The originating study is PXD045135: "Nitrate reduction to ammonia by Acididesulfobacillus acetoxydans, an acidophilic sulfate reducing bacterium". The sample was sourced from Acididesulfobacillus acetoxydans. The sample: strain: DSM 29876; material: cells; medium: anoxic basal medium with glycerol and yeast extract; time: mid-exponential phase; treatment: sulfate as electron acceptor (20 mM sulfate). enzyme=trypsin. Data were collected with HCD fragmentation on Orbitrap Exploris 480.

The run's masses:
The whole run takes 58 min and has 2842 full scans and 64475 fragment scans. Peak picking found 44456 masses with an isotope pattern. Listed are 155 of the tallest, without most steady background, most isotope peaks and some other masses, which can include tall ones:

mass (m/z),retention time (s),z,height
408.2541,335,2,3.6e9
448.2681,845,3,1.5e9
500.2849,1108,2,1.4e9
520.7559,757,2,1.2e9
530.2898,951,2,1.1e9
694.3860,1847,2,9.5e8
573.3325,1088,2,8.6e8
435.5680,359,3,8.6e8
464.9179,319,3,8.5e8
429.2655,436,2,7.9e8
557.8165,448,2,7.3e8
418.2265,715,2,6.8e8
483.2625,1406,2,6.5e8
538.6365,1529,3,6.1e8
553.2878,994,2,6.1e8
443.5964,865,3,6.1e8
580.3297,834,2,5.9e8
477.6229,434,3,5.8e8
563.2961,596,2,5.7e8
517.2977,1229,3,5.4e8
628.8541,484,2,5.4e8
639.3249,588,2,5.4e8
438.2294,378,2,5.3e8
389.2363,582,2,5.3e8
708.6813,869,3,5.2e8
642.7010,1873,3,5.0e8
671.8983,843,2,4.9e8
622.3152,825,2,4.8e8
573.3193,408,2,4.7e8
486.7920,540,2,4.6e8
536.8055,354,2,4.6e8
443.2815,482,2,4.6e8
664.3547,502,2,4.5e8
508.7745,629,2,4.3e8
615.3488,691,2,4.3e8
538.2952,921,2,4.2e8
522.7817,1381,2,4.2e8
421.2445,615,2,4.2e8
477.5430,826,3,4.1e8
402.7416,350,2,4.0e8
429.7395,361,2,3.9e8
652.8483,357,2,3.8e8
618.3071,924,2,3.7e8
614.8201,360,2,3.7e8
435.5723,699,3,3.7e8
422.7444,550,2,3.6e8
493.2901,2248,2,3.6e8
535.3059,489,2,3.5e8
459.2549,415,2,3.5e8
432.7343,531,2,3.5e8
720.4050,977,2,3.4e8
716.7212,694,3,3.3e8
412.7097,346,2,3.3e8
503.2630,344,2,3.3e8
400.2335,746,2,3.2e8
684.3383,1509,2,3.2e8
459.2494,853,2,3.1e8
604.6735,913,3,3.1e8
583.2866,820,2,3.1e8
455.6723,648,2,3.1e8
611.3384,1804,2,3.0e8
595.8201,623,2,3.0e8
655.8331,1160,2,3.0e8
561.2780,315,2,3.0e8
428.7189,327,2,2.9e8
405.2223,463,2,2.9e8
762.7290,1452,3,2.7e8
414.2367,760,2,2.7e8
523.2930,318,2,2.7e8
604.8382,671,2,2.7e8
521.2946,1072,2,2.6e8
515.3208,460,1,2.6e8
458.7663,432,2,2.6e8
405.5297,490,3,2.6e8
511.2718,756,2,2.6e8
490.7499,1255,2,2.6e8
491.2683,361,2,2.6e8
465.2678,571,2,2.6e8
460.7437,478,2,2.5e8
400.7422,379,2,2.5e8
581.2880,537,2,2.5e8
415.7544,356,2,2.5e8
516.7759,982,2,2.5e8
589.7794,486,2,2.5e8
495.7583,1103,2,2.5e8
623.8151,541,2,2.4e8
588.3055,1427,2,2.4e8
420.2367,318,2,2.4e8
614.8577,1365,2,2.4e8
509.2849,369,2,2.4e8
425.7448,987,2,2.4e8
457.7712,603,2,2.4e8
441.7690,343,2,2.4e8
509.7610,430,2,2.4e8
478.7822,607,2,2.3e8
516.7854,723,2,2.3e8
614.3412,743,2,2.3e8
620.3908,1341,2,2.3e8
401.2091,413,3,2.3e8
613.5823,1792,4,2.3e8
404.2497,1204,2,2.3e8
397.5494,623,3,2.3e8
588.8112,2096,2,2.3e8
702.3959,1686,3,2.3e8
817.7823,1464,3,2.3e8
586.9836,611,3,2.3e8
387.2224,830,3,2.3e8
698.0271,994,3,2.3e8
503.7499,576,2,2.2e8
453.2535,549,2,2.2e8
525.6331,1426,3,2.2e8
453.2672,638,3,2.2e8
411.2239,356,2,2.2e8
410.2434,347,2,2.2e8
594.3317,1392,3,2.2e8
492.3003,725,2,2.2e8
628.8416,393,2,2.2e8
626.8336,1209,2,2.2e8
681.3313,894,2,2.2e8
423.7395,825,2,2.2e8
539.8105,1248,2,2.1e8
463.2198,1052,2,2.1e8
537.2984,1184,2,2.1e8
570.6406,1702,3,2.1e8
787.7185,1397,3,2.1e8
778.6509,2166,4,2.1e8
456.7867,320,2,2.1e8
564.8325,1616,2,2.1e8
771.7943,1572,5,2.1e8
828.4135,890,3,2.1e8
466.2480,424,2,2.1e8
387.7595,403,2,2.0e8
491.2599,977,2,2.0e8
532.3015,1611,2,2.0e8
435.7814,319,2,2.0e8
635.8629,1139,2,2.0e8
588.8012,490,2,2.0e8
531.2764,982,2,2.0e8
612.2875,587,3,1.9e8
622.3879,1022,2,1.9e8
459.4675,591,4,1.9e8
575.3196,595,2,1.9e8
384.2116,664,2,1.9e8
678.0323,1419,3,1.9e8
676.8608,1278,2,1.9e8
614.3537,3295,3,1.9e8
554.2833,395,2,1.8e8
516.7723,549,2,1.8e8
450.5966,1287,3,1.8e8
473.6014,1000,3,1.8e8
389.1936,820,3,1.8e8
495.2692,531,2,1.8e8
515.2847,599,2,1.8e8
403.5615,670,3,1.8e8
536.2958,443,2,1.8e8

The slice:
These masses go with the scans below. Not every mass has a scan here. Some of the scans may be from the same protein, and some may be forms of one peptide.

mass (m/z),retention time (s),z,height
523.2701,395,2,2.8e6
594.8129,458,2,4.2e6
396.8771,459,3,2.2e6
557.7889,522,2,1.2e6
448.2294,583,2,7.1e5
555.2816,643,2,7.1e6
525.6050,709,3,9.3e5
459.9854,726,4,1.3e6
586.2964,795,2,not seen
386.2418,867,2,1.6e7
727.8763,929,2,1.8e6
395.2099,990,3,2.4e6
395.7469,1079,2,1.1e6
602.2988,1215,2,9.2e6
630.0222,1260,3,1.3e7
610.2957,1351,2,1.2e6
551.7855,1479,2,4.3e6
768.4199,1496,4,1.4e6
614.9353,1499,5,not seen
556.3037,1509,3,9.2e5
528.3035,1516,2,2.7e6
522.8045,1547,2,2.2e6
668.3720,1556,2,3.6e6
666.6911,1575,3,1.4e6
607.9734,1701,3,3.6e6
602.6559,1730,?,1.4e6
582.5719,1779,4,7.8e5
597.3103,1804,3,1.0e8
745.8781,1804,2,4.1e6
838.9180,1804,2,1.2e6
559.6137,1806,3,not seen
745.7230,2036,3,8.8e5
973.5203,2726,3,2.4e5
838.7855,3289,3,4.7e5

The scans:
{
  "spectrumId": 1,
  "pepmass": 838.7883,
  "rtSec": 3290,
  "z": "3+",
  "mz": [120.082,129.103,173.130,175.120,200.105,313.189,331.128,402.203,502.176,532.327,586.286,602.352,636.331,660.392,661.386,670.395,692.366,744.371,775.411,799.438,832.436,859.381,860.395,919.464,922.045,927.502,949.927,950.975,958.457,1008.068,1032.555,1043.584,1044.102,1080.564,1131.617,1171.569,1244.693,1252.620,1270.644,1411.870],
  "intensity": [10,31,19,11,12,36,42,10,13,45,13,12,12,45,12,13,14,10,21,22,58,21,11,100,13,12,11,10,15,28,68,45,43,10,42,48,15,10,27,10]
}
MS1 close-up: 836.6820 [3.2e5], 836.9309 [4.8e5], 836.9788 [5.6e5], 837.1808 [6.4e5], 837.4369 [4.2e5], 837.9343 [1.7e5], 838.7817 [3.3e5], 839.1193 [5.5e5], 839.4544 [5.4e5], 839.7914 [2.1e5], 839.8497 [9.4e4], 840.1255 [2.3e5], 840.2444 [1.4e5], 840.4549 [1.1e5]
Annotated peaks:
175.120  y1
532.327  y4
660.392  y5
775.411  y6
832.436  y7
919.464  y8
1032.555  y9
1131.617  y10
1244.693  y11
200.105  b2
313.189  b3
670.395  b6
799.438  b7
927.502  b9
1171.569  b11
1270.644  b12
1252.620  b12-H2O
120.082  F immonium
Proposed peptide: QALPFLEGAEDVLVLSGDQPLFR
Chance of being right: 0.98

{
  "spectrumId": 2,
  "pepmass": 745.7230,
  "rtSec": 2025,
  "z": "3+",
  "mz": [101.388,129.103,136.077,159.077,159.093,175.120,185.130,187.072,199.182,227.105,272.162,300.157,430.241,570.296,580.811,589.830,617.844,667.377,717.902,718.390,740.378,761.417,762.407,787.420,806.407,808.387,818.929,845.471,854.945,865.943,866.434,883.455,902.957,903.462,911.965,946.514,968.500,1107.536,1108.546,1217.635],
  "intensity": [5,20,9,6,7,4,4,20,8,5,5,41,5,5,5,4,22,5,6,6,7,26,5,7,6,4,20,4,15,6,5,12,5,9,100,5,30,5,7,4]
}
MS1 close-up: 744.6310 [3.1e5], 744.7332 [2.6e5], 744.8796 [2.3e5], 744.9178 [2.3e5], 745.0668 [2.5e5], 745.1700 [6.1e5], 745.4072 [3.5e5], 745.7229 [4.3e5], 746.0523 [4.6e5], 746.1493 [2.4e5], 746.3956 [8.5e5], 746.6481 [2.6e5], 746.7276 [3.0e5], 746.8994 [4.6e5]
Annotated peaks:
175.120  y1
430.241  y4
617.844  y11(2+)
667.377  y12(2+)
717.902  y13(2+)
761.417  y14(2+)
818.929  y15(2+)
883.455  y16(2+)
911.965  y17(2+)
968.500  y18(2+)
187.072  b2
300.157  b3
903.462  b17(2+)
845.471  y7-NH3
580.811  y10-NH3(2+)
1217.635  y11-NH3
902.957  y17-H2O(2+)
159.077  a2
272.162  a3
185.130  internal-AL
136.077  Y immonium
Proposed peptide: DALIGEDSTVGPFAYLRPGTR
Chance of being right: 0.99

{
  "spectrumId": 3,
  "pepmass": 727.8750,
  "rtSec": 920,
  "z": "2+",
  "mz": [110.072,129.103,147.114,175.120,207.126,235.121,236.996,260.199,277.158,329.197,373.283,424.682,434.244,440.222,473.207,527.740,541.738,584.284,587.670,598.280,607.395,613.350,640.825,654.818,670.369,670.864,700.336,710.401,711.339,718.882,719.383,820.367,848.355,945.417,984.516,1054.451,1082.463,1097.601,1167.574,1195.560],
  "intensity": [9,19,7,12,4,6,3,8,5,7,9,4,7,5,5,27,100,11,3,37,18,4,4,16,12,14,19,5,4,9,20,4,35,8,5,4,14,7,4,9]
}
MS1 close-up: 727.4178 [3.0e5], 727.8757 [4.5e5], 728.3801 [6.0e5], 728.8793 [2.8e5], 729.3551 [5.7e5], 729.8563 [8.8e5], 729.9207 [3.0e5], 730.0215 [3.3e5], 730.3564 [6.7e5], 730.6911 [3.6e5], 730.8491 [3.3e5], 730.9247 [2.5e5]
Annotated peaks:
147.114  y1
260.199  y2
373.283  y3
607.395  y5
670.369  y11(2+)
848.355  b7
424.682  b7(2+)
945.417  b8
473.207  b8(2+)
1082.463  b9
541.738  b9(2+)
1195.560  b10
598.280  b10(2+)
654.818  b11(2+)
129.103  y1-H2O
820.367  a7
207.126  internal-PH-CO
235.121  internal-PH
110.072  H immonium
Proposed peptide: DRNGEFEPHIIK
Chance of being right: 0.99

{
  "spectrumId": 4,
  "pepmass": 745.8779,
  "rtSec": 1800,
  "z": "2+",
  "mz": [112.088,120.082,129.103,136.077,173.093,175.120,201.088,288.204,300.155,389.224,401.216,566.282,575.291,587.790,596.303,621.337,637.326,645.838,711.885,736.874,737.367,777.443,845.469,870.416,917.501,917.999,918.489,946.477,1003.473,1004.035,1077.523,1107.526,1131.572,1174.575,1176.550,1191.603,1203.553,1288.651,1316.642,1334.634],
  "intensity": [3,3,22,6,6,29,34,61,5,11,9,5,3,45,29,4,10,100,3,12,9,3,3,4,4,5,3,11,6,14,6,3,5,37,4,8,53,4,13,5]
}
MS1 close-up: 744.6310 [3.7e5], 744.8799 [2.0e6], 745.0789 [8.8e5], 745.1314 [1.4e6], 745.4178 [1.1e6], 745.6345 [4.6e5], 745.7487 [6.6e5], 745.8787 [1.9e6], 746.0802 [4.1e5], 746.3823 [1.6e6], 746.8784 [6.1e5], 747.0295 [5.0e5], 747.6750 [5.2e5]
Annotated peaks:
175.120  y1
288.204  y2
621.337  y5
777.443  y6
389.224  y6(2+)
1191.603  y10
596.303  y10(2+)
645.838  y11(2+)
201.088  b2
300.155  b3
870.416  b8
1203.553  b11
1316.642  b12
946.477  y8-NH3
1077.523  y9-NH3
1174.575  y10-NH3
587.790  y10-NH3(2+)
637.326  y11-NH3(2+)
173.093  a2
736.874  p-H2O(2+)
737.367  p-NH3(2+)
112.088  R-NH3 immonium
120.082  F immonium
Proposed peptide: AEVPMGERFGELR
Chance of being right: 0.99

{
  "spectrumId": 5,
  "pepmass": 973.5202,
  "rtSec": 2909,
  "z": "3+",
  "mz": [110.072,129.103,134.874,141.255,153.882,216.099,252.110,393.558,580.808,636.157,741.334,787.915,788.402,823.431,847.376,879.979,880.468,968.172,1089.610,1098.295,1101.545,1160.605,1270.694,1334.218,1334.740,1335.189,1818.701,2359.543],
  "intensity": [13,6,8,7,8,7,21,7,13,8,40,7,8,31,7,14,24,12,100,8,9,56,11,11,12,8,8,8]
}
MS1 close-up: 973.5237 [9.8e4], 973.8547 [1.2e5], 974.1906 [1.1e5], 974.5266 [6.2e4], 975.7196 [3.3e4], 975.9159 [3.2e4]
Annotated peaks:
1160.605  y10
580.808  y10(2+)
1089.610  y19(2+)
1334.218  y23(2+)
252.110  b2
741.334  b6
787.915  b13(2+)
823.431  b14(2+)
879.979  b15(2+)
110.072  H immonium
Proposed peptide: HNQVFDPPRELIQAIPGVEFVELDR
Chance of being right: 0.60

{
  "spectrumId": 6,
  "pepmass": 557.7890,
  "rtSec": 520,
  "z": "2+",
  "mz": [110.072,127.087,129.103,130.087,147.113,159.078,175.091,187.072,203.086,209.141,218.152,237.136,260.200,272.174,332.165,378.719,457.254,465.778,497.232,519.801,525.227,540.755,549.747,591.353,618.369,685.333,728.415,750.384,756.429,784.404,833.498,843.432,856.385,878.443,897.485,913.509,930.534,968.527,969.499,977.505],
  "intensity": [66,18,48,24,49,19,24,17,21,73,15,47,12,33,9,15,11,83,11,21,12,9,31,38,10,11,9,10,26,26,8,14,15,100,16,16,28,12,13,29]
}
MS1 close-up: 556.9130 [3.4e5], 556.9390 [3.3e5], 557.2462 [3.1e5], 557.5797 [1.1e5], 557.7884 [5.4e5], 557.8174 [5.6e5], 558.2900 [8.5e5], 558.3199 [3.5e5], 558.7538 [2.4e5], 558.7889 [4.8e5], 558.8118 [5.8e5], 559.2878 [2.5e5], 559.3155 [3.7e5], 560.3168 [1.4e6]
Annotated peaks:
272.174  y2
750.384  y6
878.443  y8
977.505  y9
237.136  b2
209.141  a2
110.072  H immonium
Proposed peptide: HVGAYSVEPR
Chance of being right: 0.90
Probable co-eluting peptide: AMANHPAYLK (2+, m/z 558.29): y1 147.113, b2 203.086, y2 260.200, b5 525.227, y5 591.353, y6 728.415, b8 856.385

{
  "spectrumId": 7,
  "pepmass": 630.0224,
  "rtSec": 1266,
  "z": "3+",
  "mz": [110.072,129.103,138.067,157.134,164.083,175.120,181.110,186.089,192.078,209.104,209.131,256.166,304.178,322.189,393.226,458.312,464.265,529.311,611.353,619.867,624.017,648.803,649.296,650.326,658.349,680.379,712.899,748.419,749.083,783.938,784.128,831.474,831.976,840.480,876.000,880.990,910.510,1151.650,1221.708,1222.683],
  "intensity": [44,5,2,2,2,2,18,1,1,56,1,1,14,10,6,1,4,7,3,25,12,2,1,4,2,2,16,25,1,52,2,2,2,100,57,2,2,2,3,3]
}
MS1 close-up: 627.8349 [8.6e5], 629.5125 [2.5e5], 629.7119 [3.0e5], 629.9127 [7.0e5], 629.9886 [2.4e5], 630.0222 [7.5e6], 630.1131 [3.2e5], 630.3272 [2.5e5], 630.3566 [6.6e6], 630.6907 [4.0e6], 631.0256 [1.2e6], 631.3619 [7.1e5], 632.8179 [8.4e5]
Annotated peaks:
175.120  y1
529.311  y5
658.349  y6
619.867  y11(2+)
712.899  y13(2+)
748.419  y14(2+)
783.938  y15(2+)
840.480  y16(2+)
876.000  y17(2+)
209.104  b2
322.189  b3
393.226  b4
464.265  b5
650.326  b7
680.379  b13(2+)
910.510  y8-NH3
1221.708  y11-NH3
611.353  y11-NH3(2+)
831.474  y16-H2O(2+)
304.178  b3-H2O
181.110  a2
624.017  p-H2O(3+)
256.166  internal-ALA
110.072  H immonium
831.976  y16-H2O(2+) 13C
Proposed peptide: HALAAGEPTLLREPLSGR
Chance of being right: 0.99

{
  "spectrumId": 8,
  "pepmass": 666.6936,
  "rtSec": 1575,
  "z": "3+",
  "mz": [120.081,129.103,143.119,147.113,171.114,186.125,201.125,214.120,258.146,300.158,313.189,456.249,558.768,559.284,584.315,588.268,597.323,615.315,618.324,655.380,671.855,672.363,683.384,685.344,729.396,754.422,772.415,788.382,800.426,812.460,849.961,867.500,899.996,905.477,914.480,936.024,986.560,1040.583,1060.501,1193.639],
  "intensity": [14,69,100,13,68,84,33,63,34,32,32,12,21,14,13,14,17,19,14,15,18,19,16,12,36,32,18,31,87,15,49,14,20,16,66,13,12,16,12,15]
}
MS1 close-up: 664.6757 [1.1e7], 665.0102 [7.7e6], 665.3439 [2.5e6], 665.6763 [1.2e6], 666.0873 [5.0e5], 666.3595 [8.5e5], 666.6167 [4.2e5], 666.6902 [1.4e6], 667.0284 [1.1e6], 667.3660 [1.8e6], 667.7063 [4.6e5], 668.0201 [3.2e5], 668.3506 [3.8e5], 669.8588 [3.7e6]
Annotated peaks:
147.113  y1
788.382  y7
558.768  y10(2+)
615.315  y11(2+)
671.855  y12(2+)
800.426  y15(2+)
849.961  y16(2+)
914.480  y17(2+)
171.114  b2
300.158  b3
456.249  b5
129.103  y1-H2O
258.146  y2-NH3
905.477  y17-H2O(2+)
143.119  a2
201.125  internal-SL
672.363  y12(2+) 13C
Proposed peptide: AVEVGSLLLGRDPETGEQK
Chance of being right: 0.99

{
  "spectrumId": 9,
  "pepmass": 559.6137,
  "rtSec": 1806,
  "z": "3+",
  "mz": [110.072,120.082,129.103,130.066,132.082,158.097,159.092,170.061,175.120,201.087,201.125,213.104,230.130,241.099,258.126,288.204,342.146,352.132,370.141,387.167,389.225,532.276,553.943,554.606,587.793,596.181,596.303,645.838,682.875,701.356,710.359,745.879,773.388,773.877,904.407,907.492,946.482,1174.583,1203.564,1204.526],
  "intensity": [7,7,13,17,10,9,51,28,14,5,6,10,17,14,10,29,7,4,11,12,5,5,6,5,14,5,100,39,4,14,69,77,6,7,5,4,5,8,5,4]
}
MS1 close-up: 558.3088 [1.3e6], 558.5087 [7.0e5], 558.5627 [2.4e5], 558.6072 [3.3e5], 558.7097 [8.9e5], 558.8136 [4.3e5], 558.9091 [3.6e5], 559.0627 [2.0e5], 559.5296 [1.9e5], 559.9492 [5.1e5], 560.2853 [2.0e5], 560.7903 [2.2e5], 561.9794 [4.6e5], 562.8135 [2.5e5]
Relative to scan 4, this peptide measures about 186.08 Da heavier. The peaks in common include scan 4's y1, y2, y6(2+), y10(2+) and y11(2+). Moved by the same mass: that scan's b2 to 387.167 (b3 here).
Annotated peaks:
175.120  y1
288.204  y2
389.225  y6(2+)
596.303  y10(2+)
645.838  y11(2+)
710.359  y12(2+)
745.879  y13(2+)
258.126  b2
387.167  b3
1203.564  b10
946.482  y8-NH3
1174.583  y10-NH3
587.793  y10-NH3(2+)
701.356  y12-H2O(2+)
230.130  a2
553.943  p-NH3(3+)
201.087  internal-AE
120.082  F immonium
159.092  W immonium
Proposed peptide: WAEVPMGERFGELR
Chance of being right: 0.99

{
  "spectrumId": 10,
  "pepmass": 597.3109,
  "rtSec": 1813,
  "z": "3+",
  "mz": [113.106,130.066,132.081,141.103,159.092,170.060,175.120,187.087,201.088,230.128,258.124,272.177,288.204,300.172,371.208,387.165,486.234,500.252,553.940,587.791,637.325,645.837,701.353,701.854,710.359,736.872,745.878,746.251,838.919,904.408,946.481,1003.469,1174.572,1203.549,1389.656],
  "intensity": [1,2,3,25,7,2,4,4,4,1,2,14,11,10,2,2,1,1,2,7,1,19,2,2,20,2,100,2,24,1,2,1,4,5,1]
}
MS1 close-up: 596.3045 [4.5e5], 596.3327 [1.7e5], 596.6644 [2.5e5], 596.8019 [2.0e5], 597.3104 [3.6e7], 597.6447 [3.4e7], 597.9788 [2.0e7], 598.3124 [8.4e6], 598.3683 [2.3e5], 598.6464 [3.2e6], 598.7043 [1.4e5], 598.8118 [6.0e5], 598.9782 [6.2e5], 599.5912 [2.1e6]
Relative to scan 9, the neutral mass is about 113.09 Da heavier. Recurring here: that scan's y1, y2, y11(2+), y12(2+) and y13(2+). Shifted by that mass: scan 9's b2 to 371.208 (b3 here), b3 to 500.252 (b4 here).
Annotated peaks:
175.120  y1
288.204  y2
645.837  y11(2+)
710.359  y12(2+)
745.878  y13(2+)
838.919  y14(2+)
300.172  b2
371.208  b3
500.252  b4
946.481  y8-NH3
1174.572  y10-NH3
587.791  y10-NH3(2+)
637.325  y11-NH3(2+)
701.353  y12-H2O(2+)
736.872  y13-H2O(2+)
272.177  a2
201.088  internal-AE
230.128  internal-WA-CO
258.124  internal-WA
387.165  internal-WAE
486.234  internal-WAEV
159.092  W immonium
701.854  y12-H2O(2+) 13C
Proposed peptide: IWAEVPMGERFGELR
Chance of being right: 0.90

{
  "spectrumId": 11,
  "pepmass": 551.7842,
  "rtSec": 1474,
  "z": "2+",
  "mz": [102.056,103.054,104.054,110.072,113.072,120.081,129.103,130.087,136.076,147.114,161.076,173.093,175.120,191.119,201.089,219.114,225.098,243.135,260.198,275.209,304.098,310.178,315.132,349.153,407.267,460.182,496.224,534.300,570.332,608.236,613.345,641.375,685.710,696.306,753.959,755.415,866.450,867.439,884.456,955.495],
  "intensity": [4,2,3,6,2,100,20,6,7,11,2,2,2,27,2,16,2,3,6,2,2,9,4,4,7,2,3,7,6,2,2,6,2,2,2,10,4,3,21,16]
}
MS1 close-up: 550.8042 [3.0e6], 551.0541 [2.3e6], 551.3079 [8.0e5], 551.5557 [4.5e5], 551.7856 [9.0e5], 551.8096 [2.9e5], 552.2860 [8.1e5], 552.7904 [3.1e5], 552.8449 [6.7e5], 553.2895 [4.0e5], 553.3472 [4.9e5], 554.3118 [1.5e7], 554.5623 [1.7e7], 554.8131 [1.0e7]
Annotated peaks:
147.114  y1
260.198  y2
407.267  y3
570.332  y4
641.375  y5
755.415  y6
884.456  y7
955.495  y8
219.114  b2
696.306  b6
129.103  y1-H2O
130.087  y1-NH3
866.450  y7-H2O
191.119  a2
173.093  internal-AE-CO
201.089  internal-AE
315.132  internal-AEN
349.153  internal-NAY
496.224  internal-NAYF
102.056  E immonium
120.081  F immonium
136.076  Y immonium
Proposed peptide: FAENAYFIK
Chance of being right: 0.99

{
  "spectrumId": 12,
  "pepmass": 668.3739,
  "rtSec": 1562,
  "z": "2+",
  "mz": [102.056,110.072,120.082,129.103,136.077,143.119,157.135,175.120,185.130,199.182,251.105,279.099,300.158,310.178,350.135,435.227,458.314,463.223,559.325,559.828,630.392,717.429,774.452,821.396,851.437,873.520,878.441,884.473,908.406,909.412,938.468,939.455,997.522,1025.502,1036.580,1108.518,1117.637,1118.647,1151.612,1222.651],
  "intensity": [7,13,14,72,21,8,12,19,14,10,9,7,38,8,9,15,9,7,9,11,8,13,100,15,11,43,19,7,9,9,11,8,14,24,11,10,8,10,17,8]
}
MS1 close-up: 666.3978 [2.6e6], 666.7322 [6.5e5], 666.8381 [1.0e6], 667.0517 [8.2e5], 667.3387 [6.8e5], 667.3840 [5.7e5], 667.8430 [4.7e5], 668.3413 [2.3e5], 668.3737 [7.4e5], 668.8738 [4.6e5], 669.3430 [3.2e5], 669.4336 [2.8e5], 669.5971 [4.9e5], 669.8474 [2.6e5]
Annotated peaks:
175.120  y1
458.314  y4
630.392  y6
717.429  y7
774.452  y8
873.520  y9
1036.580  y10
1151.612  y11
1222.651  y12
185.130  b2
300.158  b3
463.223  b4
878.441  b9
157.135  a2
435.227  a4
251.105  internal-DY-CO
279.099  internal-DY
350.135  internal-ADY
136.077  Y immonium
Proposed peptide: LADYVGSTAGLIR
Chance of being right: 0.99

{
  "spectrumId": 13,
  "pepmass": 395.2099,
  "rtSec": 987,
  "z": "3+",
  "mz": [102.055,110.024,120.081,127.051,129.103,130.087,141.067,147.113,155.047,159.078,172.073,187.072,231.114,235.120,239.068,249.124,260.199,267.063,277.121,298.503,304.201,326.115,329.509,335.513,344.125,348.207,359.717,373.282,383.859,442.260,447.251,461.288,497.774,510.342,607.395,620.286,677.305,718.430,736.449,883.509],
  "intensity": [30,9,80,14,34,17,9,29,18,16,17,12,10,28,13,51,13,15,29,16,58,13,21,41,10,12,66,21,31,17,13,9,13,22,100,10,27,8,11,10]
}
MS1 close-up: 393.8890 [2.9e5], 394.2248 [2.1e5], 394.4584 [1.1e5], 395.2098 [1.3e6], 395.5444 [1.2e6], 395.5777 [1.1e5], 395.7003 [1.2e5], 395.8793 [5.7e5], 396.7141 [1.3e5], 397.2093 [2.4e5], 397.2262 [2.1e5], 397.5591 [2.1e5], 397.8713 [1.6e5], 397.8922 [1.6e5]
Against scan 3, the neutral mass is about 271.13 Da lighter. The peaks in common include that scan's y1, y2, y3 and y5.
Annotated peaks:
147.113  y1
260.199  y2
373.282  y3
510.342  y4
607.395  y5
304.201  y5(2+)
736.449  y6
883.509  y7
442.260  y7(2+)
172.073  b2
129.103  y1-H2O
130.087  y1-NH3
718.430  y6-H2O
359.717  y6-H2O(2+)
497.774  y8-H2O(2+)
155.047  b2-NH3
159.078  internal-GE-CO
187.072  internal-GE
235.120  internal-PH
249.124  internal-EF-CO
277.121  internal-EF
348.207  internal-PHI
461.288  internal-PHII
102.055  E immonium
120.081  F immonium
Proposed peptide: NGEFEPHIIK
Chance of being right: 0.99

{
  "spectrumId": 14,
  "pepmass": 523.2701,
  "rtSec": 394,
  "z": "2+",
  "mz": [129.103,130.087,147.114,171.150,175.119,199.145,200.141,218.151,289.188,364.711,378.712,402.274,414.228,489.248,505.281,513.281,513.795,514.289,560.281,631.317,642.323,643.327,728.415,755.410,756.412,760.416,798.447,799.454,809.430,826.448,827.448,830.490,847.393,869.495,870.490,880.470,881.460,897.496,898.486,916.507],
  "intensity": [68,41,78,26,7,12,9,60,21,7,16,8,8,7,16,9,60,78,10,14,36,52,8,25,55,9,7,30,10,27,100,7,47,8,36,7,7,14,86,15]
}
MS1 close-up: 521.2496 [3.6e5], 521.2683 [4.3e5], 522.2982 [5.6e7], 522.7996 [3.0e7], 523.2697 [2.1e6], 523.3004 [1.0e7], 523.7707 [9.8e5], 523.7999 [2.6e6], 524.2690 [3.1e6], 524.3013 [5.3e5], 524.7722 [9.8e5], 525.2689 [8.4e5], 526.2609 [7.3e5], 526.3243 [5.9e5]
Annotated peaks:
175.119  y1
489.248  y5
560.281  y6
631.317  y7
847.393  y9
199.145  b2
171.150  a2
Proposed peptide: VVSEAAAAGDR
Chance of being right: 0.90
Probable co-eluting peptide: QRVEELAAK (2+, m/z 522.30): y1 147.114, y2 218.151, y3 289.188, y4 402.274, b4 513.281, b5 642.323, b6 755.410, b7 826.448

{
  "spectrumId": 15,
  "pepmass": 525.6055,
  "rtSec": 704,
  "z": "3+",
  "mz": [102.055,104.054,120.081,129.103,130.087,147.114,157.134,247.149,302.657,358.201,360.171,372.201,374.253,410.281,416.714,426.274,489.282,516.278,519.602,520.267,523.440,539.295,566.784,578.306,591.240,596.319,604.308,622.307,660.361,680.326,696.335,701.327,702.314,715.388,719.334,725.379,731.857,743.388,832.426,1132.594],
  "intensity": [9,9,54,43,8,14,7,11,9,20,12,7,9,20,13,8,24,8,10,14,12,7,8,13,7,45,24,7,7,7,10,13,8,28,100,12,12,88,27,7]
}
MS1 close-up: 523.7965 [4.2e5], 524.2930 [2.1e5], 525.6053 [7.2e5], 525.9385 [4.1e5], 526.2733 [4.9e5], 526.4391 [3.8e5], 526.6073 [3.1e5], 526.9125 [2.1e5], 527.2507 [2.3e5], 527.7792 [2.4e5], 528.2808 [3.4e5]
Annotated peaks:
147.114  y1
374.253  y3
489.282  y4
604.308  y5
302.657  y5(2+)
719.334  y6
360.171  y6(2+)
832.426  y7
416.714  y7(2+)
539.295  b5
596.319  b6
743.388  b7
372.201  b7(2+)
129.103  y1-H2O
130.087  y1-NH3
701.327  y6-H2O
702.314  y6-NH3
578.306  b6-H2O
725.379  b7-H2O
102.055  a1
715.388  a7
519.602  p-H2O(3+)
120.081  F immonium
Proposed peptide: EGRPVGFIDDDRAK
Chance of being right: 0.99

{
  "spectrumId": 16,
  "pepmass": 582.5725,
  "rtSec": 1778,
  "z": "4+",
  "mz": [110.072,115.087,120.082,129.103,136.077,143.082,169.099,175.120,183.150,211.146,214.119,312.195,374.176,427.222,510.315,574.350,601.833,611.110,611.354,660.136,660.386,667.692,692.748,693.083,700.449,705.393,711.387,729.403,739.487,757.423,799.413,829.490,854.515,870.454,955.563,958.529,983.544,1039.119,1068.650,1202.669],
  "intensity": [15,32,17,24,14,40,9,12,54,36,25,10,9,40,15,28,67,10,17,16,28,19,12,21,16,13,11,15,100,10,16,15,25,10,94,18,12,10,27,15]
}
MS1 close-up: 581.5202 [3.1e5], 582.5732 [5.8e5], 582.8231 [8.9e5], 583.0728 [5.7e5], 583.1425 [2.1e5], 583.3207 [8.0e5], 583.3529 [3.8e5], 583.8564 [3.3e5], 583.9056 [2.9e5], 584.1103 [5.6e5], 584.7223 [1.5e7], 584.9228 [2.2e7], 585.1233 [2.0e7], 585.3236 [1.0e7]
Annotated peaks:
175.120  y1
700.449  y6
829.490  y7
958.529  y8
1202.669  y10
601.833  y10(2+)
667.692  y18(3+)
705.393  y19(3+)
143.082  b2
214.119  b3
115.087  a2
110.072  H immonium
120.082  F immonium
136.077  Y immonium
Proposed peptide: AAALGYSHALGIPFEEGLIKNR
Chance of being right: 0.90

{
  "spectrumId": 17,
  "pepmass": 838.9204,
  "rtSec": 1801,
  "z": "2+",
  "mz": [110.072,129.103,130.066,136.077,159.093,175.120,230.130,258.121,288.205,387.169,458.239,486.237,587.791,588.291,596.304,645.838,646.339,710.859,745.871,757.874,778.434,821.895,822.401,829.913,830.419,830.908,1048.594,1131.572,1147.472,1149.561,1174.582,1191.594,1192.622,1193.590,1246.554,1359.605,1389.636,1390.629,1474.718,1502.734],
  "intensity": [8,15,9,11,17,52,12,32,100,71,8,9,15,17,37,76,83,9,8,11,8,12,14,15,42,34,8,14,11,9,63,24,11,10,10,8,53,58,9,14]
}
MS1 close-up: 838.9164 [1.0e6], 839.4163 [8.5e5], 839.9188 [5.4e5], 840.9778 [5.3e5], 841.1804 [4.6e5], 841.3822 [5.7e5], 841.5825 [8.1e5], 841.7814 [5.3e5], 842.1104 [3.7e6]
The same neutral mass as scan 9, at another charge and at about the same time. Shared peaks include that scan's b3, y1, y2, y10(2+), y11(2+) and y13(2+).
Annotated peaks:
175.120  y1
288.205  y2
1191.594  y10
596.304  y10(2+)
645.838  y11(2+)
745.871  y13(2+)
387.169  b3
486.237  b4
1389.636  b12
1174.582  y10-NH3
587.791  y10-NH3(2+)
230.130  a2
458.239  a4
829.913  p-H2O(2+)
159.093  W immonium
588.291  y10-NH3(2+) 13C
646.339  y11(2+) 13C
1390.629  b12 13C
Proposed peptide: WAEVPMGERFGELR
Chance of being right: 0.90

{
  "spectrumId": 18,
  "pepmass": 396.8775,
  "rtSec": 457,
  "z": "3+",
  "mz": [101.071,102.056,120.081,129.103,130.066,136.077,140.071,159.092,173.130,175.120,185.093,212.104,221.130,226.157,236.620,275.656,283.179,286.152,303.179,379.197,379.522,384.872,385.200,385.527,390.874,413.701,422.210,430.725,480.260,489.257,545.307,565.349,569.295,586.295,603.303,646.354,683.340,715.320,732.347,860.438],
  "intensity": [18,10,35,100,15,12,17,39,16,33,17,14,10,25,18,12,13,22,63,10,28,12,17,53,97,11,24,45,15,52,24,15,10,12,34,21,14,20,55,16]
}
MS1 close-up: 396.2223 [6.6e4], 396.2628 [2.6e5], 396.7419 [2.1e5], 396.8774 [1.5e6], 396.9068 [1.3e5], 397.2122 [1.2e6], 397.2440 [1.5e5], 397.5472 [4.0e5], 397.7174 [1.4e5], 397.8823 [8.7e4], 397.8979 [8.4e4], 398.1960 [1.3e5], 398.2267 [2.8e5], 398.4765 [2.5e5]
Annotated peaks:
175.120  y1
303.179  y2
489.257  y3
603.303  y4
732.347  y5
860.438  y6
430.725  y6(2+)
480.260  y7(2+)
286.152  y2-NH3
236.620  y3-NH3(2+)
715.320  y5-NH3
422.210  y6-NH3(2+)
212.104  b2-H2O
569.295  b5-NH3
683.340  b6-NH3
101.071  a1
390.874  p-H2O(3+)
102.056  E immonium
159.092  W immonium
Proposed peptide: QTVKENWQR
Chance of being right: 0.99

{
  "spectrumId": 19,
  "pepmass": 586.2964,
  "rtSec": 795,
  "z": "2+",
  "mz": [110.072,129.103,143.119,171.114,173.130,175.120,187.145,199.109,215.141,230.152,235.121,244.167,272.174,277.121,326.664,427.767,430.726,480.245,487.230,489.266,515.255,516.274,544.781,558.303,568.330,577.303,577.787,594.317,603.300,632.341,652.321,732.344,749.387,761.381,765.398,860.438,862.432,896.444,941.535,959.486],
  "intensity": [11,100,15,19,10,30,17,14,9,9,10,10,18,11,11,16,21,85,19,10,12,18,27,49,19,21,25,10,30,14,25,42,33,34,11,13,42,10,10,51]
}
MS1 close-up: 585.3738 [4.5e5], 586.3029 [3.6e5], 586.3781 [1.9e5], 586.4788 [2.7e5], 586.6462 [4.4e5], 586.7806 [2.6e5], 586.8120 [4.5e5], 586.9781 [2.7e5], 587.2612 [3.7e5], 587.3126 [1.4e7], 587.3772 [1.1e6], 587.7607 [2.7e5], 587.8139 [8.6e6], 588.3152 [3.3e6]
Compared with scan 18, this peptide measures about 17.03 Da lighter. Recurring here: that scan's y1, y3, y4, y5, y6 and y6(2+).
Annotated peaks:
175.120  y1
489.266  y3
603.300  y4
732.344  y5
860.438  y6
430.726  y6(2+)
577.787  p-NH3(2+)
Proposed peptide: (-17.03)-QTVKENWQR
Chance of being right: 0.90

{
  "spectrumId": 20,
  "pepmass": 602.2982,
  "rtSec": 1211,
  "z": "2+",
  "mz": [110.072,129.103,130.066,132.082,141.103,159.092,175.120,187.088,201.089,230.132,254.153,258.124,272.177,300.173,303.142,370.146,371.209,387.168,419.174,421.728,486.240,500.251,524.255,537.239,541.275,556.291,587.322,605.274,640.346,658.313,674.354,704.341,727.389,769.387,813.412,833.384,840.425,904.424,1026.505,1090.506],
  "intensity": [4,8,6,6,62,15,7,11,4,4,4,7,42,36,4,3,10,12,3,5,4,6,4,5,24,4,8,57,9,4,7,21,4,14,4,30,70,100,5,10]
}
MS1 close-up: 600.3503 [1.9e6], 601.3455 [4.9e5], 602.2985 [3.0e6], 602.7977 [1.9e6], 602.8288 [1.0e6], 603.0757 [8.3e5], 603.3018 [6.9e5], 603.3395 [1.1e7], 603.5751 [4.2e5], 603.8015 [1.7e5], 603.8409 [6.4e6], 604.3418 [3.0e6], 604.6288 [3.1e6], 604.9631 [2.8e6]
Compared with scan 10, this peptide measures about 586.33 Da lighter. Recurring here: scan 10's b2, b3, b4 and y1.
Annotated peaks:
175.120  y1
605.274  y5
303.142  y5(2+)
704.341  y6
833.384  y7
904.424  y8
1090.506  y9
300.173  b2
371.209  b3
500.251  b4
541.275  y5-CH4SO
640.346  y6-CH4SO
769.387  y7-CH4SO
840.425  y8-CH4SO
1026.505  y9-CH4SO
537.239  y9-NH3(2+)
272.177  a2
201.089  internal-AE
230.132  internal-WA-CO
258.124  internal-WA
387.168  internal-WAE
486.240  internal-WAEV
159.092  W immonium
Proposed peptide: IWAEVPM(+15.99)GER
Chance of being right: 0.99

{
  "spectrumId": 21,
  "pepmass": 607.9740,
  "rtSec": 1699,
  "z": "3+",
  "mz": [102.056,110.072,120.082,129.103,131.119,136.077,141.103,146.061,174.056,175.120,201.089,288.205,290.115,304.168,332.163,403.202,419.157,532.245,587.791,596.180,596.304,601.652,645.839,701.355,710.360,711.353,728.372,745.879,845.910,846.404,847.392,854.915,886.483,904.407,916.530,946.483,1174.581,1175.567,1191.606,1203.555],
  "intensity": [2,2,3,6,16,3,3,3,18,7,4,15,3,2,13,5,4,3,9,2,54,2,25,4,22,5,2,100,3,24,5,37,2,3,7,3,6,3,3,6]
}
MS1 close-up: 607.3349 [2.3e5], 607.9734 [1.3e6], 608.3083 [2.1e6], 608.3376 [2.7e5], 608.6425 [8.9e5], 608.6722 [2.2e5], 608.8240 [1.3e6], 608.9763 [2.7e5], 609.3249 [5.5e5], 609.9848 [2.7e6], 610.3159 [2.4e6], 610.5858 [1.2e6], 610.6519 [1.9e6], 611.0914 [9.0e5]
Against scan 10, the neutral mass is about 31.99 Da heavier. The peaks in common include that scan's y1, y2, y11(2+), y12(2+) and y13(2+). Moved by the same mass, divided by the ion's charge: that scan's b2 to 332.163, b3 to 403.202, b4 to 532.245, y14(2+) to 854.915.
Annotated peaks:
175.120  y1
288.205  y2
1191.606  y10
596.304  y10(2+)
645.839  y11(2+)
710.360  y12(2+)
745.879  y13(2+)
854.915  y14(2+)
332.163  b2
403.202  b3
532.245  b4
728.372  b6
946.483  y8-NH3
1174.581  y10-NH3
587.791  y10-NH3(2+)
701.355  y12-H2O(2+)
845.910  y14-H2O(2+)
846.404  y14-NH3(2+)
304.168  a2
201.089  internal-AE
290.115  internal-W(+31.99)A
419.157  internal-W(+31.99)AE
102.056  E immonium
120.082  F immonium
Proposed peptide: IW(+31.99)AEVPMGERFGELR
Chance of being right: 0.90

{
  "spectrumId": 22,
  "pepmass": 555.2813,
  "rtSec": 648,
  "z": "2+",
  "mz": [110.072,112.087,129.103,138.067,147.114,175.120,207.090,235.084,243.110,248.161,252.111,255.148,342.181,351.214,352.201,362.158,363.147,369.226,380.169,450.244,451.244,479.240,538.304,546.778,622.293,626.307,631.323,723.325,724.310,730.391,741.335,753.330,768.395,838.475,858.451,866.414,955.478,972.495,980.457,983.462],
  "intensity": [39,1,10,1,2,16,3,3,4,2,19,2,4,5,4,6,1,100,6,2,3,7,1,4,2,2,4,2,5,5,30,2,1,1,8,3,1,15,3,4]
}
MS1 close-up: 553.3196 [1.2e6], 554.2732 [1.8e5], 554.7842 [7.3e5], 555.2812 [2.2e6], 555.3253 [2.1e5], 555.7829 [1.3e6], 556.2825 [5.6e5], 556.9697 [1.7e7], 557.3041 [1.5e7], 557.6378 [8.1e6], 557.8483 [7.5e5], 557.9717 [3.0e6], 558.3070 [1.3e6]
Annotated peaks:
175.120  y1
369.226  y3
631.323  y5
730.391  y6
858.451  y7
972.495  y8
252.111  b2
380.169  b3
479.240  b4
626.307  b5
741.335  b6
255.148  y2-NH3
351.214  y3-H2O
352.201  y3-NH3
235.084  b2-NH3
362.158  b3-H2O
363.147  b3-NH3
723.325  b6-H2O
724.310  b6-NH3
451.244  a4
243.110  internal-NQ
342.181  internal-NQV
110.072  H immonium
112.087  R-NH3 immonium
Proposed peptide: HNQVFDPPR
Chance of being right: 0.99

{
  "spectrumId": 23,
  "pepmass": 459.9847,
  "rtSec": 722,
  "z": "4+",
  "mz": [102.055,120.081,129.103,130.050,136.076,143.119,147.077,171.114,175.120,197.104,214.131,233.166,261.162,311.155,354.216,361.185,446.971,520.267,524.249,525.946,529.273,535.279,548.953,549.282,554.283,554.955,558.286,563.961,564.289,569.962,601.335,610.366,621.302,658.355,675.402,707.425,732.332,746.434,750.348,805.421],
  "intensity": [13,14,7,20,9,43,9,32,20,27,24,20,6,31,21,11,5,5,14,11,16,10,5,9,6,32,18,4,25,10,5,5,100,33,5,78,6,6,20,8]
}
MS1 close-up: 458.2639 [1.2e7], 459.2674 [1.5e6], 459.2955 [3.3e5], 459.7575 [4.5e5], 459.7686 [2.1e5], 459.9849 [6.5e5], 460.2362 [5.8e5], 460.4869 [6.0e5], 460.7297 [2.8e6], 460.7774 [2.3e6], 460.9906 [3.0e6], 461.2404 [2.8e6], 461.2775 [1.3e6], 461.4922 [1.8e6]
Annotated peaks: none made
Proposed peptide: unknown

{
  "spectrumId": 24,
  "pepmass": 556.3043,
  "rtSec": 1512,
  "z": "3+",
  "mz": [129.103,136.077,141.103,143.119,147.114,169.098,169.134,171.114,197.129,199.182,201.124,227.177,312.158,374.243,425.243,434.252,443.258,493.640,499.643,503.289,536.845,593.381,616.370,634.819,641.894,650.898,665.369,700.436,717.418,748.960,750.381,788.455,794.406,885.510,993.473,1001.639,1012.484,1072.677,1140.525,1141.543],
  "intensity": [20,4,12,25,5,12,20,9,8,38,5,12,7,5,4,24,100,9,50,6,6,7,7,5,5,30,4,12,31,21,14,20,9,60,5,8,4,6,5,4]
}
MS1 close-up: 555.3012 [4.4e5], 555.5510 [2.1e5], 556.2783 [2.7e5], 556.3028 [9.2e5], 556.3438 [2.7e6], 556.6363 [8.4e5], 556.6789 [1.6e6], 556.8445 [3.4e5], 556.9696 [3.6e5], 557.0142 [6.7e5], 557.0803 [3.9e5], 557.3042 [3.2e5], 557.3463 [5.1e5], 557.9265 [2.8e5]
Annotated peaks:
750.381  y6
993.473  y8
1140.525  y9
634.819  y10(2+)
169.098  b2-H2O
136.077  Y immonium
Proposed peptide: VSLVKFQDPYESVR
Chance of being right: 0.90
Probable co-eluting peptide: LIPATLELGGK (2+, m/z 556.34): y1 147.114, b2 227.177, y4 374.243, y6 616.370, y7 717.418, y8 788.455, y9 885.510

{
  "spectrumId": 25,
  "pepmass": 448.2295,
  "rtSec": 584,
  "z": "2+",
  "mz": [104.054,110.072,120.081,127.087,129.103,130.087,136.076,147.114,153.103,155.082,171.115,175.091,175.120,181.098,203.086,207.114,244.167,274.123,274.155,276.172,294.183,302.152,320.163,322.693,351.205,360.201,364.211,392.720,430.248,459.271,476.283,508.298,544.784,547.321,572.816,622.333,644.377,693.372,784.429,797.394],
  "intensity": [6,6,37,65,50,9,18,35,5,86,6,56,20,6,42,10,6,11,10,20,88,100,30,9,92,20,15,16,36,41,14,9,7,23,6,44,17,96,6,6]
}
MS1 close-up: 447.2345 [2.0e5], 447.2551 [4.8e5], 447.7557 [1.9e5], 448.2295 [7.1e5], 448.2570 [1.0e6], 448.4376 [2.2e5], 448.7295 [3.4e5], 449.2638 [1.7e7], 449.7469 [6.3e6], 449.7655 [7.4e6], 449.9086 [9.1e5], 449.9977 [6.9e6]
Annotated peaks:
175.120  y1
360.201  y3
459.271  y4
622.333  y5
693.372  y6
203.086  b2
274.123  b3
175.091  a2
104.054  M immonium
136.076  Y immonium
Proposed peptide: AMAYVANR
Chance of being right: 0.99

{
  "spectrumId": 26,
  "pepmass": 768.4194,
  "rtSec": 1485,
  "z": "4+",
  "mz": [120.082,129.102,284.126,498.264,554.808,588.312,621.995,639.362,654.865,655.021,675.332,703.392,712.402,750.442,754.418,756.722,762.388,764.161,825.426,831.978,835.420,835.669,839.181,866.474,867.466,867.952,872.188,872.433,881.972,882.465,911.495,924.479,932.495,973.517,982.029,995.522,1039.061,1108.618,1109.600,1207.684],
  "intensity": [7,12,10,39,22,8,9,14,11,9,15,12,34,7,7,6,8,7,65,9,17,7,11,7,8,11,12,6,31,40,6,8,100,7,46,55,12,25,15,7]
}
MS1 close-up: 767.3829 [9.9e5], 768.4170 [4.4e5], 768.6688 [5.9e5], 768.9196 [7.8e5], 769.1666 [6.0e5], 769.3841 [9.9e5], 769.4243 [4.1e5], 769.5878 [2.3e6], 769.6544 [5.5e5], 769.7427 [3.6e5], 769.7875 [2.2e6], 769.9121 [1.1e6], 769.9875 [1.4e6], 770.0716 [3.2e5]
Annotated peaks:
639.362  y12(2+)
703.392  y13(2+)
825.426  y15(2+)
881.972  y16(2+)
588.312  y16(3+)
932.495  y17(2+)
621.995  y17(3+)
982.029  y18(2+)
655.021  y18(3+)
712.402  b6
866.474  b8
995.522  b9
498.264  b9(2+)
1108.618  b10
554.808  b10(2+)
1207.684  b11
654.865  b12(2+)
973.517  b18-H2O(2+)
764.161  p-NH3(4+)
284.126  internal-EPG
Proposed peptide: LVRDVEPGEIVTIDEQGLHSRPGLTSPR
Chance of being right: 0.90

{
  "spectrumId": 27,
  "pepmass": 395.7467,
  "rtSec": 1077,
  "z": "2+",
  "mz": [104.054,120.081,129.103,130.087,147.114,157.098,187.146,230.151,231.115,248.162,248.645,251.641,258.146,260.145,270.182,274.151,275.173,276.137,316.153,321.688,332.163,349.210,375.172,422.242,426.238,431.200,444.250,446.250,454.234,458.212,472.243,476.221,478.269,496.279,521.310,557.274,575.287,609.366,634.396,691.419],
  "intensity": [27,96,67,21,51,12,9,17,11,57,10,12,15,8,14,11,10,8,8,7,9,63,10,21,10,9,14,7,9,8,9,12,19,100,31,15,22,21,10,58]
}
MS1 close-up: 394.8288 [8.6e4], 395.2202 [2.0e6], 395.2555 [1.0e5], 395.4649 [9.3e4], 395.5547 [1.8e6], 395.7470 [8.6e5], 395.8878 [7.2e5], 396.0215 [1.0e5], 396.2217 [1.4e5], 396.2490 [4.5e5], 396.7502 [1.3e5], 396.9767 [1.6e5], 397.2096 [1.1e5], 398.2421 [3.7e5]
Annotated peaks:
147.114  y1
275.173  y2
422.242  y3
521.310  y4
634.396  y5
691.419  y6
157.098  b2
270.182  b3
130.087  y1-NH3
258.146  y2-NH3
129.103  a2
276.137  internal-FQ
120.081  F immonium
Proposed peptide: VGIVFQK
Chance of being right: 0.99

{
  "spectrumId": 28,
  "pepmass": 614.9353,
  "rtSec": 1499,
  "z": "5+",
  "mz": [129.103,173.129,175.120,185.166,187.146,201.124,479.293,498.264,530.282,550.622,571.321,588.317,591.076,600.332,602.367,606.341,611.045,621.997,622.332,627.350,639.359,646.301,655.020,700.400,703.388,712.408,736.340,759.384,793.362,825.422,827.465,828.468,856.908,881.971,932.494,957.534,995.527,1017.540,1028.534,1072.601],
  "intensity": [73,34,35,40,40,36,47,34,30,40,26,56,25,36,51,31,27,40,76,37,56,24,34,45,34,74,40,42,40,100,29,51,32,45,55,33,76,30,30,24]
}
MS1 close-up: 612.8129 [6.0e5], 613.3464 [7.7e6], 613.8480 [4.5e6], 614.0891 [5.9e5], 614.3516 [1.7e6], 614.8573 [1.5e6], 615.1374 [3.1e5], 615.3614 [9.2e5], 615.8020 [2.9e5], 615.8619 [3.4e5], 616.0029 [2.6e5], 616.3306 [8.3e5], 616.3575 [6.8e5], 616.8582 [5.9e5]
The same neutral mass as scan 26, at another charge and at about the same time. Recurring here: scan 26's y12(2+), y13(2+), y15(2+), y16(2+), y16(3+), y17(2+), y17(3+) and y18(3+).
Annotated peaks:
175.120  y1
639.359  y12(2+)
703.388  y13(2+)
825.422  y15(2+)
550.622  y15(3+)
881.971  y16(2+)
588.317  y16(3+)
932.494  y17(2+)
621.997  y17(3+)
655.020  y18(3+)
712.408  b6
995.527  b9
498.264  b9(2+)
759.384  y14-NH3(2+)
185.166  a2
173.129  internal-VT-CO
201.124  internal-VT
622.332  y17(3+) 13C
Proposed peptide: LVRDVEPGEIVTIDEQGLHSRPGLTSPR
Chance of being right: 0.90

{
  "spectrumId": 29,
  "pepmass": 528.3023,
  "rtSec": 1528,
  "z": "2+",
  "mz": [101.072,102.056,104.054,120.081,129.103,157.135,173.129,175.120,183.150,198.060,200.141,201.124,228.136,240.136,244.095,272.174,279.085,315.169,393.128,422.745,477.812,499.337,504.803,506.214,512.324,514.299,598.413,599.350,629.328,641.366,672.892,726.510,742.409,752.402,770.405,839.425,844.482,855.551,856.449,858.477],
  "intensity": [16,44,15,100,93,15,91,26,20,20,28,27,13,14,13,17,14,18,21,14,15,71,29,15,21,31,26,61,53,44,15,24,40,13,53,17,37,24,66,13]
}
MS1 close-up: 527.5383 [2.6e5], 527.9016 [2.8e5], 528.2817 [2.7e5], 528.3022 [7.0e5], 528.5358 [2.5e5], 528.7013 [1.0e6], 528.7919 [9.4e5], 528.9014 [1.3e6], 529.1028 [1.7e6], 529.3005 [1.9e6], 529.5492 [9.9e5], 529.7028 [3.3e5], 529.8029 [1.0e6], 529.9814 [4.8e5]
Annotated peaks: none made
Proposed peptide: no peptide assigned

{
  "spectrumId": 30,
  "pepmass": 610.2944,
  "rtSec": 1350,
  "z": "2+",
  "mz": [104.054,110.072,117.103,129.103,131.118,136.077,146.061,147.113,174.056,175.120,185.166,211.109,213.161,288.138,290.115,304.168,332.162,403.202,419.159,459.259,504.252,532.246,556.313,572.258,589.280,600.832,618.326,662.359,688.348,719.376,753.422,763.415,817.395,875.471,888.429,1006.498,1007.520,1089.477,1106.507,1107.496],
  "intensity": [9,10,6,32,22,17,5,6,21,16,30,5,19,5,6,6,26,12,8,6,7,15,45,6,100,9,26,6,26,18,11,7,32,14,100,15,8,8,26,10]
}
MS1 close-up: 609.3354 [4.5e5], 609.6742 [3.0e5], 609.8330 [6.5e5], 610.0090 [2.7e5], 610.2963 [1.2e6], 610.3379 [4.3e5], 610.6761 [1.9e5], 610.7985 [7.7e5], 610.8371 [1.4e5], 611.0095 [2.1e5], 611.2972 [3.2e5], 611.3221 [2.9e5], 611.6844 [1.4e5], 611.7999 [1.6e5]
Against scan 21, the neutral mass is about 602.33 Da lighter. Shared peaks include scan 21's b2, b3, b4 and y1. Moved by the same mass: that scan's y10 to 589.280 (y5 here).
Annotated peaks:
175.120  y1
589.280  y5
688.348  y6
817.395  y7
888.429  y8
1106.507  y9
332.162  b2
403.202  b3
532.246  b4
572.258  y5-NH3
1089.477  y9-NH3
304.168  a2
504.252  a4
290.115  internal-W(+31.99)A
419.159  internal-W(+31.99)AE
104.054  M immonium
Proposed peptide: IW(+31.99)AEVPMGER
Chance of being right: 0.90

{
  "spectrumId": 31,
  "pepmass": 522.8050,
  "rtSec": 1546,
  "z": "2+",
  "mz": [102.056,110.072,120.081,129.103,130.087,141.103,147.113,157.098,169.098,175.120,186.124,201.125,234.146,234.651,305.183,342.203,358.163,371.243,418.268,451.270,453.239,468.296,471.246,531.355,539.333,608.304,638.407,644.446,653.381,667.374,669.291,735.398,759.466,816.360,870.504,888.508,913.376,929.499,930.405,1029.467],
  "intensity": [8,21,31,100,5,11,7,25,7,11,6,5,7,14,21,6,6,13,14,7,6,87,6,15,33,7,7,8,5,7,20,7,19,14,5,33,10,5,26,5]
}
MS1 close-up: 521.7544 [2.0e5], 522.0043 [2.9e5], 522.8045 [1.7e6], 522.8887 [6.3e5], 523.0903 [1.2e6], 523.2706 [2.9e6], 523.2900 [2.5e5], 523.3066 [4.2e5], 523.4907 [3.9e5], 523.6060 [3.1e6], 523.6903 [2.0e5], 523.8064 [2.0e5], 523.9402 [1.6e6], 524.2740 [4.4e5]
Annotated peaks:
147.113  y1
234.146  y2
305.183  y3
418.268  y4
531.355  y5
759.466  y7
888.508  y8
157.098  b2
130.087  y1-NH3
870.504  y8-H2O
129.103  a2
342.203  internal-DIL
358.163  internal-EDI
471.246  internal-EDIL
102.056  E immonium
Proposed peptide: GVEDILIASK
Chance of being right: 0.99
Probable co-eluting peptide: KYFDDFNVAPPVR (3+, m/z 523.27): y1 175.120, y3 371.243, y4 468.296, y5 539.333, b5 669.291, b6 816.360, b7 930.405, b8 1029.467

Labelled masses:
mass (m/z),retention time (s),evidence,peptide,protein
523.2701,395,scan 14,VVSEAAAAGDR,Glucokinase (A0A8S0WLI4)
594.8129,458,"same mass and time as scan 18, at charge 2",QTVKENWQR,glmU
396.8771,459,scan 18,QTVKENWQR,glmU
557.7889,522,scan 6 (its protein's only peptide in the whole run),HVGAYSVEPR,Alpha/Beta hydrolase fold (A0A8S0W3G0) (rests on one peptide)
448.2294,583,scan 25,AMAYVANR,Glucokinase (A0A8S0WLI4)
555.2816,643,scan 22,HNQVFDPPR,"4Fe-4S ferredoxin-type, iron-sulphur binding domain protein (A0A8S0W6G6)"
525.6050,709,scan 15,EGRPVGFIDDDRAK,Capsular polysaccharide biosynthesis protein CapD (A0A8S0W1N8)
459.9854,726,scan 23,unknown,-
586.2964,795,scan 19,(-17.03)-QTVKENWQR,glmU
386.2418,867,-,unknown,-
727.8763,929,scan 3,DRNGEFEPHIIK,Mutator family transposase (A0A8S0WF14)
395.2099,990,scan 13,NGEFEPHIIK,Mutator family transposase (A0A8S0WF14)
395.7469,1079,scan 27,VGIVFQK,Capsular polysaccharide biosynthesis protein CapD (A0A8S0W1N8)
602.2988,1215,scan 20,IWAEVPM(+15.99)GER,"4Fe-4S ferredoxin-type, iron-sulphur binding domain protein (A0A8S0W6G6)"
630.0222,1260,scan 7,HALAAGEPTLLREPLSGR,Glucokinase (A0A8S0WLI4)
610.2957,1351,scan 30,IW(+31.99)AEVPMGER,"4Fe-4S ferredoxin-type, iron-sulphur binding domain protein (A0A8S0W6G6)"
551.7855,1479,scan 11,FAENAYFIK,tnaA
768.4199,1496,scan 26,LVRDVEPGEIVTIDEQGLHSRPGLTSPR,purF
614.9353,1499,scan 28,LVRDVEPGEIVTIDEQGLHSRPGLTSPR,purF
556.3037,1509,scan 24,VSLVKFQDPYESVR,DUF362 domain-containing protein (A0A8S0WFN9)
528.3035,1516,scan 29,unknown,-
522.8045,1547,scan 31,GVEDILIASK,Mutator family transposase (A0A8S0WF14)
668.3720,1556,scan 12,LADYVGSTAGLIR,nadA
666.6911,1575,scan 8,AVEVGSLLLGRDPETGEQK,tnaA
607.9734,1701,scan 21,IW(+31.99)AEVPMGERFGELR,"4Fe-4S ferredoxin-type, iron-sulphur binding domain protein (A0A8S0W6G6)"
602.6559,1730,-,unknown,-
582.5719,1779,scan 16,AAALGYSHALGIPFEEGLIKNR,purF
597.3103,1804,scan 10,IWAEVPMGERFGELR,"4Fe-4S ferredoxin-type, iron-sulphur binding domain protein (A0A8S0W6G6)"
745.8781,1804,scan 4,AEVPMGERFGELR,"4Fe-4S ferredoxin-type, iron-sulphur binding domain protein (A0A8S0W6G6)"
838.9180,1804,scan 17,WAEVPMGERFGELR,"4Fe-4S ferredoxin-type, iron-sulphur binding domain protein (A0A8S0W6G6)"
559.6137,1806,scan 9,WAEVPMGERFGELR,"4Fe-4S ferredoxin-type, iron-sulphur binding domain protein (A0A8S0W6G6)"
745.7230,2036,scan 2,DALIGEDSTVGPFAYLRPGTR,glmU
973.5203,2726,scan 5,HNQVFDPPRELIQAIPGVEFVELDR (uncertain),"4Fe-4S ferredoxin-type, iron-sulphur binding domain protein (A0A8S0W6G6), if the peptide is right"
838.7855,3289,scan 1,QALPFLEGAEDVLVLSGDQPLFR,glmU

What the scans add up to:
- Scans 1, 2, 18 and 19: 3 peptides of Bifunctional protein GlmU (glmU, A0A8S0WVV4). These scans cover residues 85-107, 315-335 and 441-449 of its 453 residues.
- Scans 3, 13 and 31: 3 peptides of Mutator family transposase (DEACI_1235, A0A8S0WF14). These scans cover residues 84-95 and 223-232 of its 403 residues.
- Scans 4, 9, 10, 17, 20, 21, 22 and 30: 5 peptides of 4Fe-4S ferredoxin-type, iron-sulphur binding domain protein (DEACI_0458, A0A8S0W6G6). These scans cover residues 285-293 and 324-338 of its 390 residues. Scan 5 may belong here too.
- Scans 7, 14 and 25: 3 peptides of Glucokinase (DEACI_0420, A0A8S0WLI4). These scans cover residues 205-233 and 287-294 of its 327 residues.
- Scans 8 and 11: 2 peptides of Tryptophanase (tnaA, A0A8S0VXQ2). These scans cover residues 219-227 and 380-398 of its 459 residues.
- Scans 15 and 27: 2 peptides of Capsular polysaccharide biosynthesis protein CapD (DEACI_0264, A0A8S0W1N8). These scans cover residues 166-179 and 347-353 of its 623 residues.
- Scans 16, 26 and 28: 2 peptides of Amidophosphoribosyltransferase (purF, A0A8S0X4Q0). These scans cover residues 215-242 and 296-317 of its 467 residues.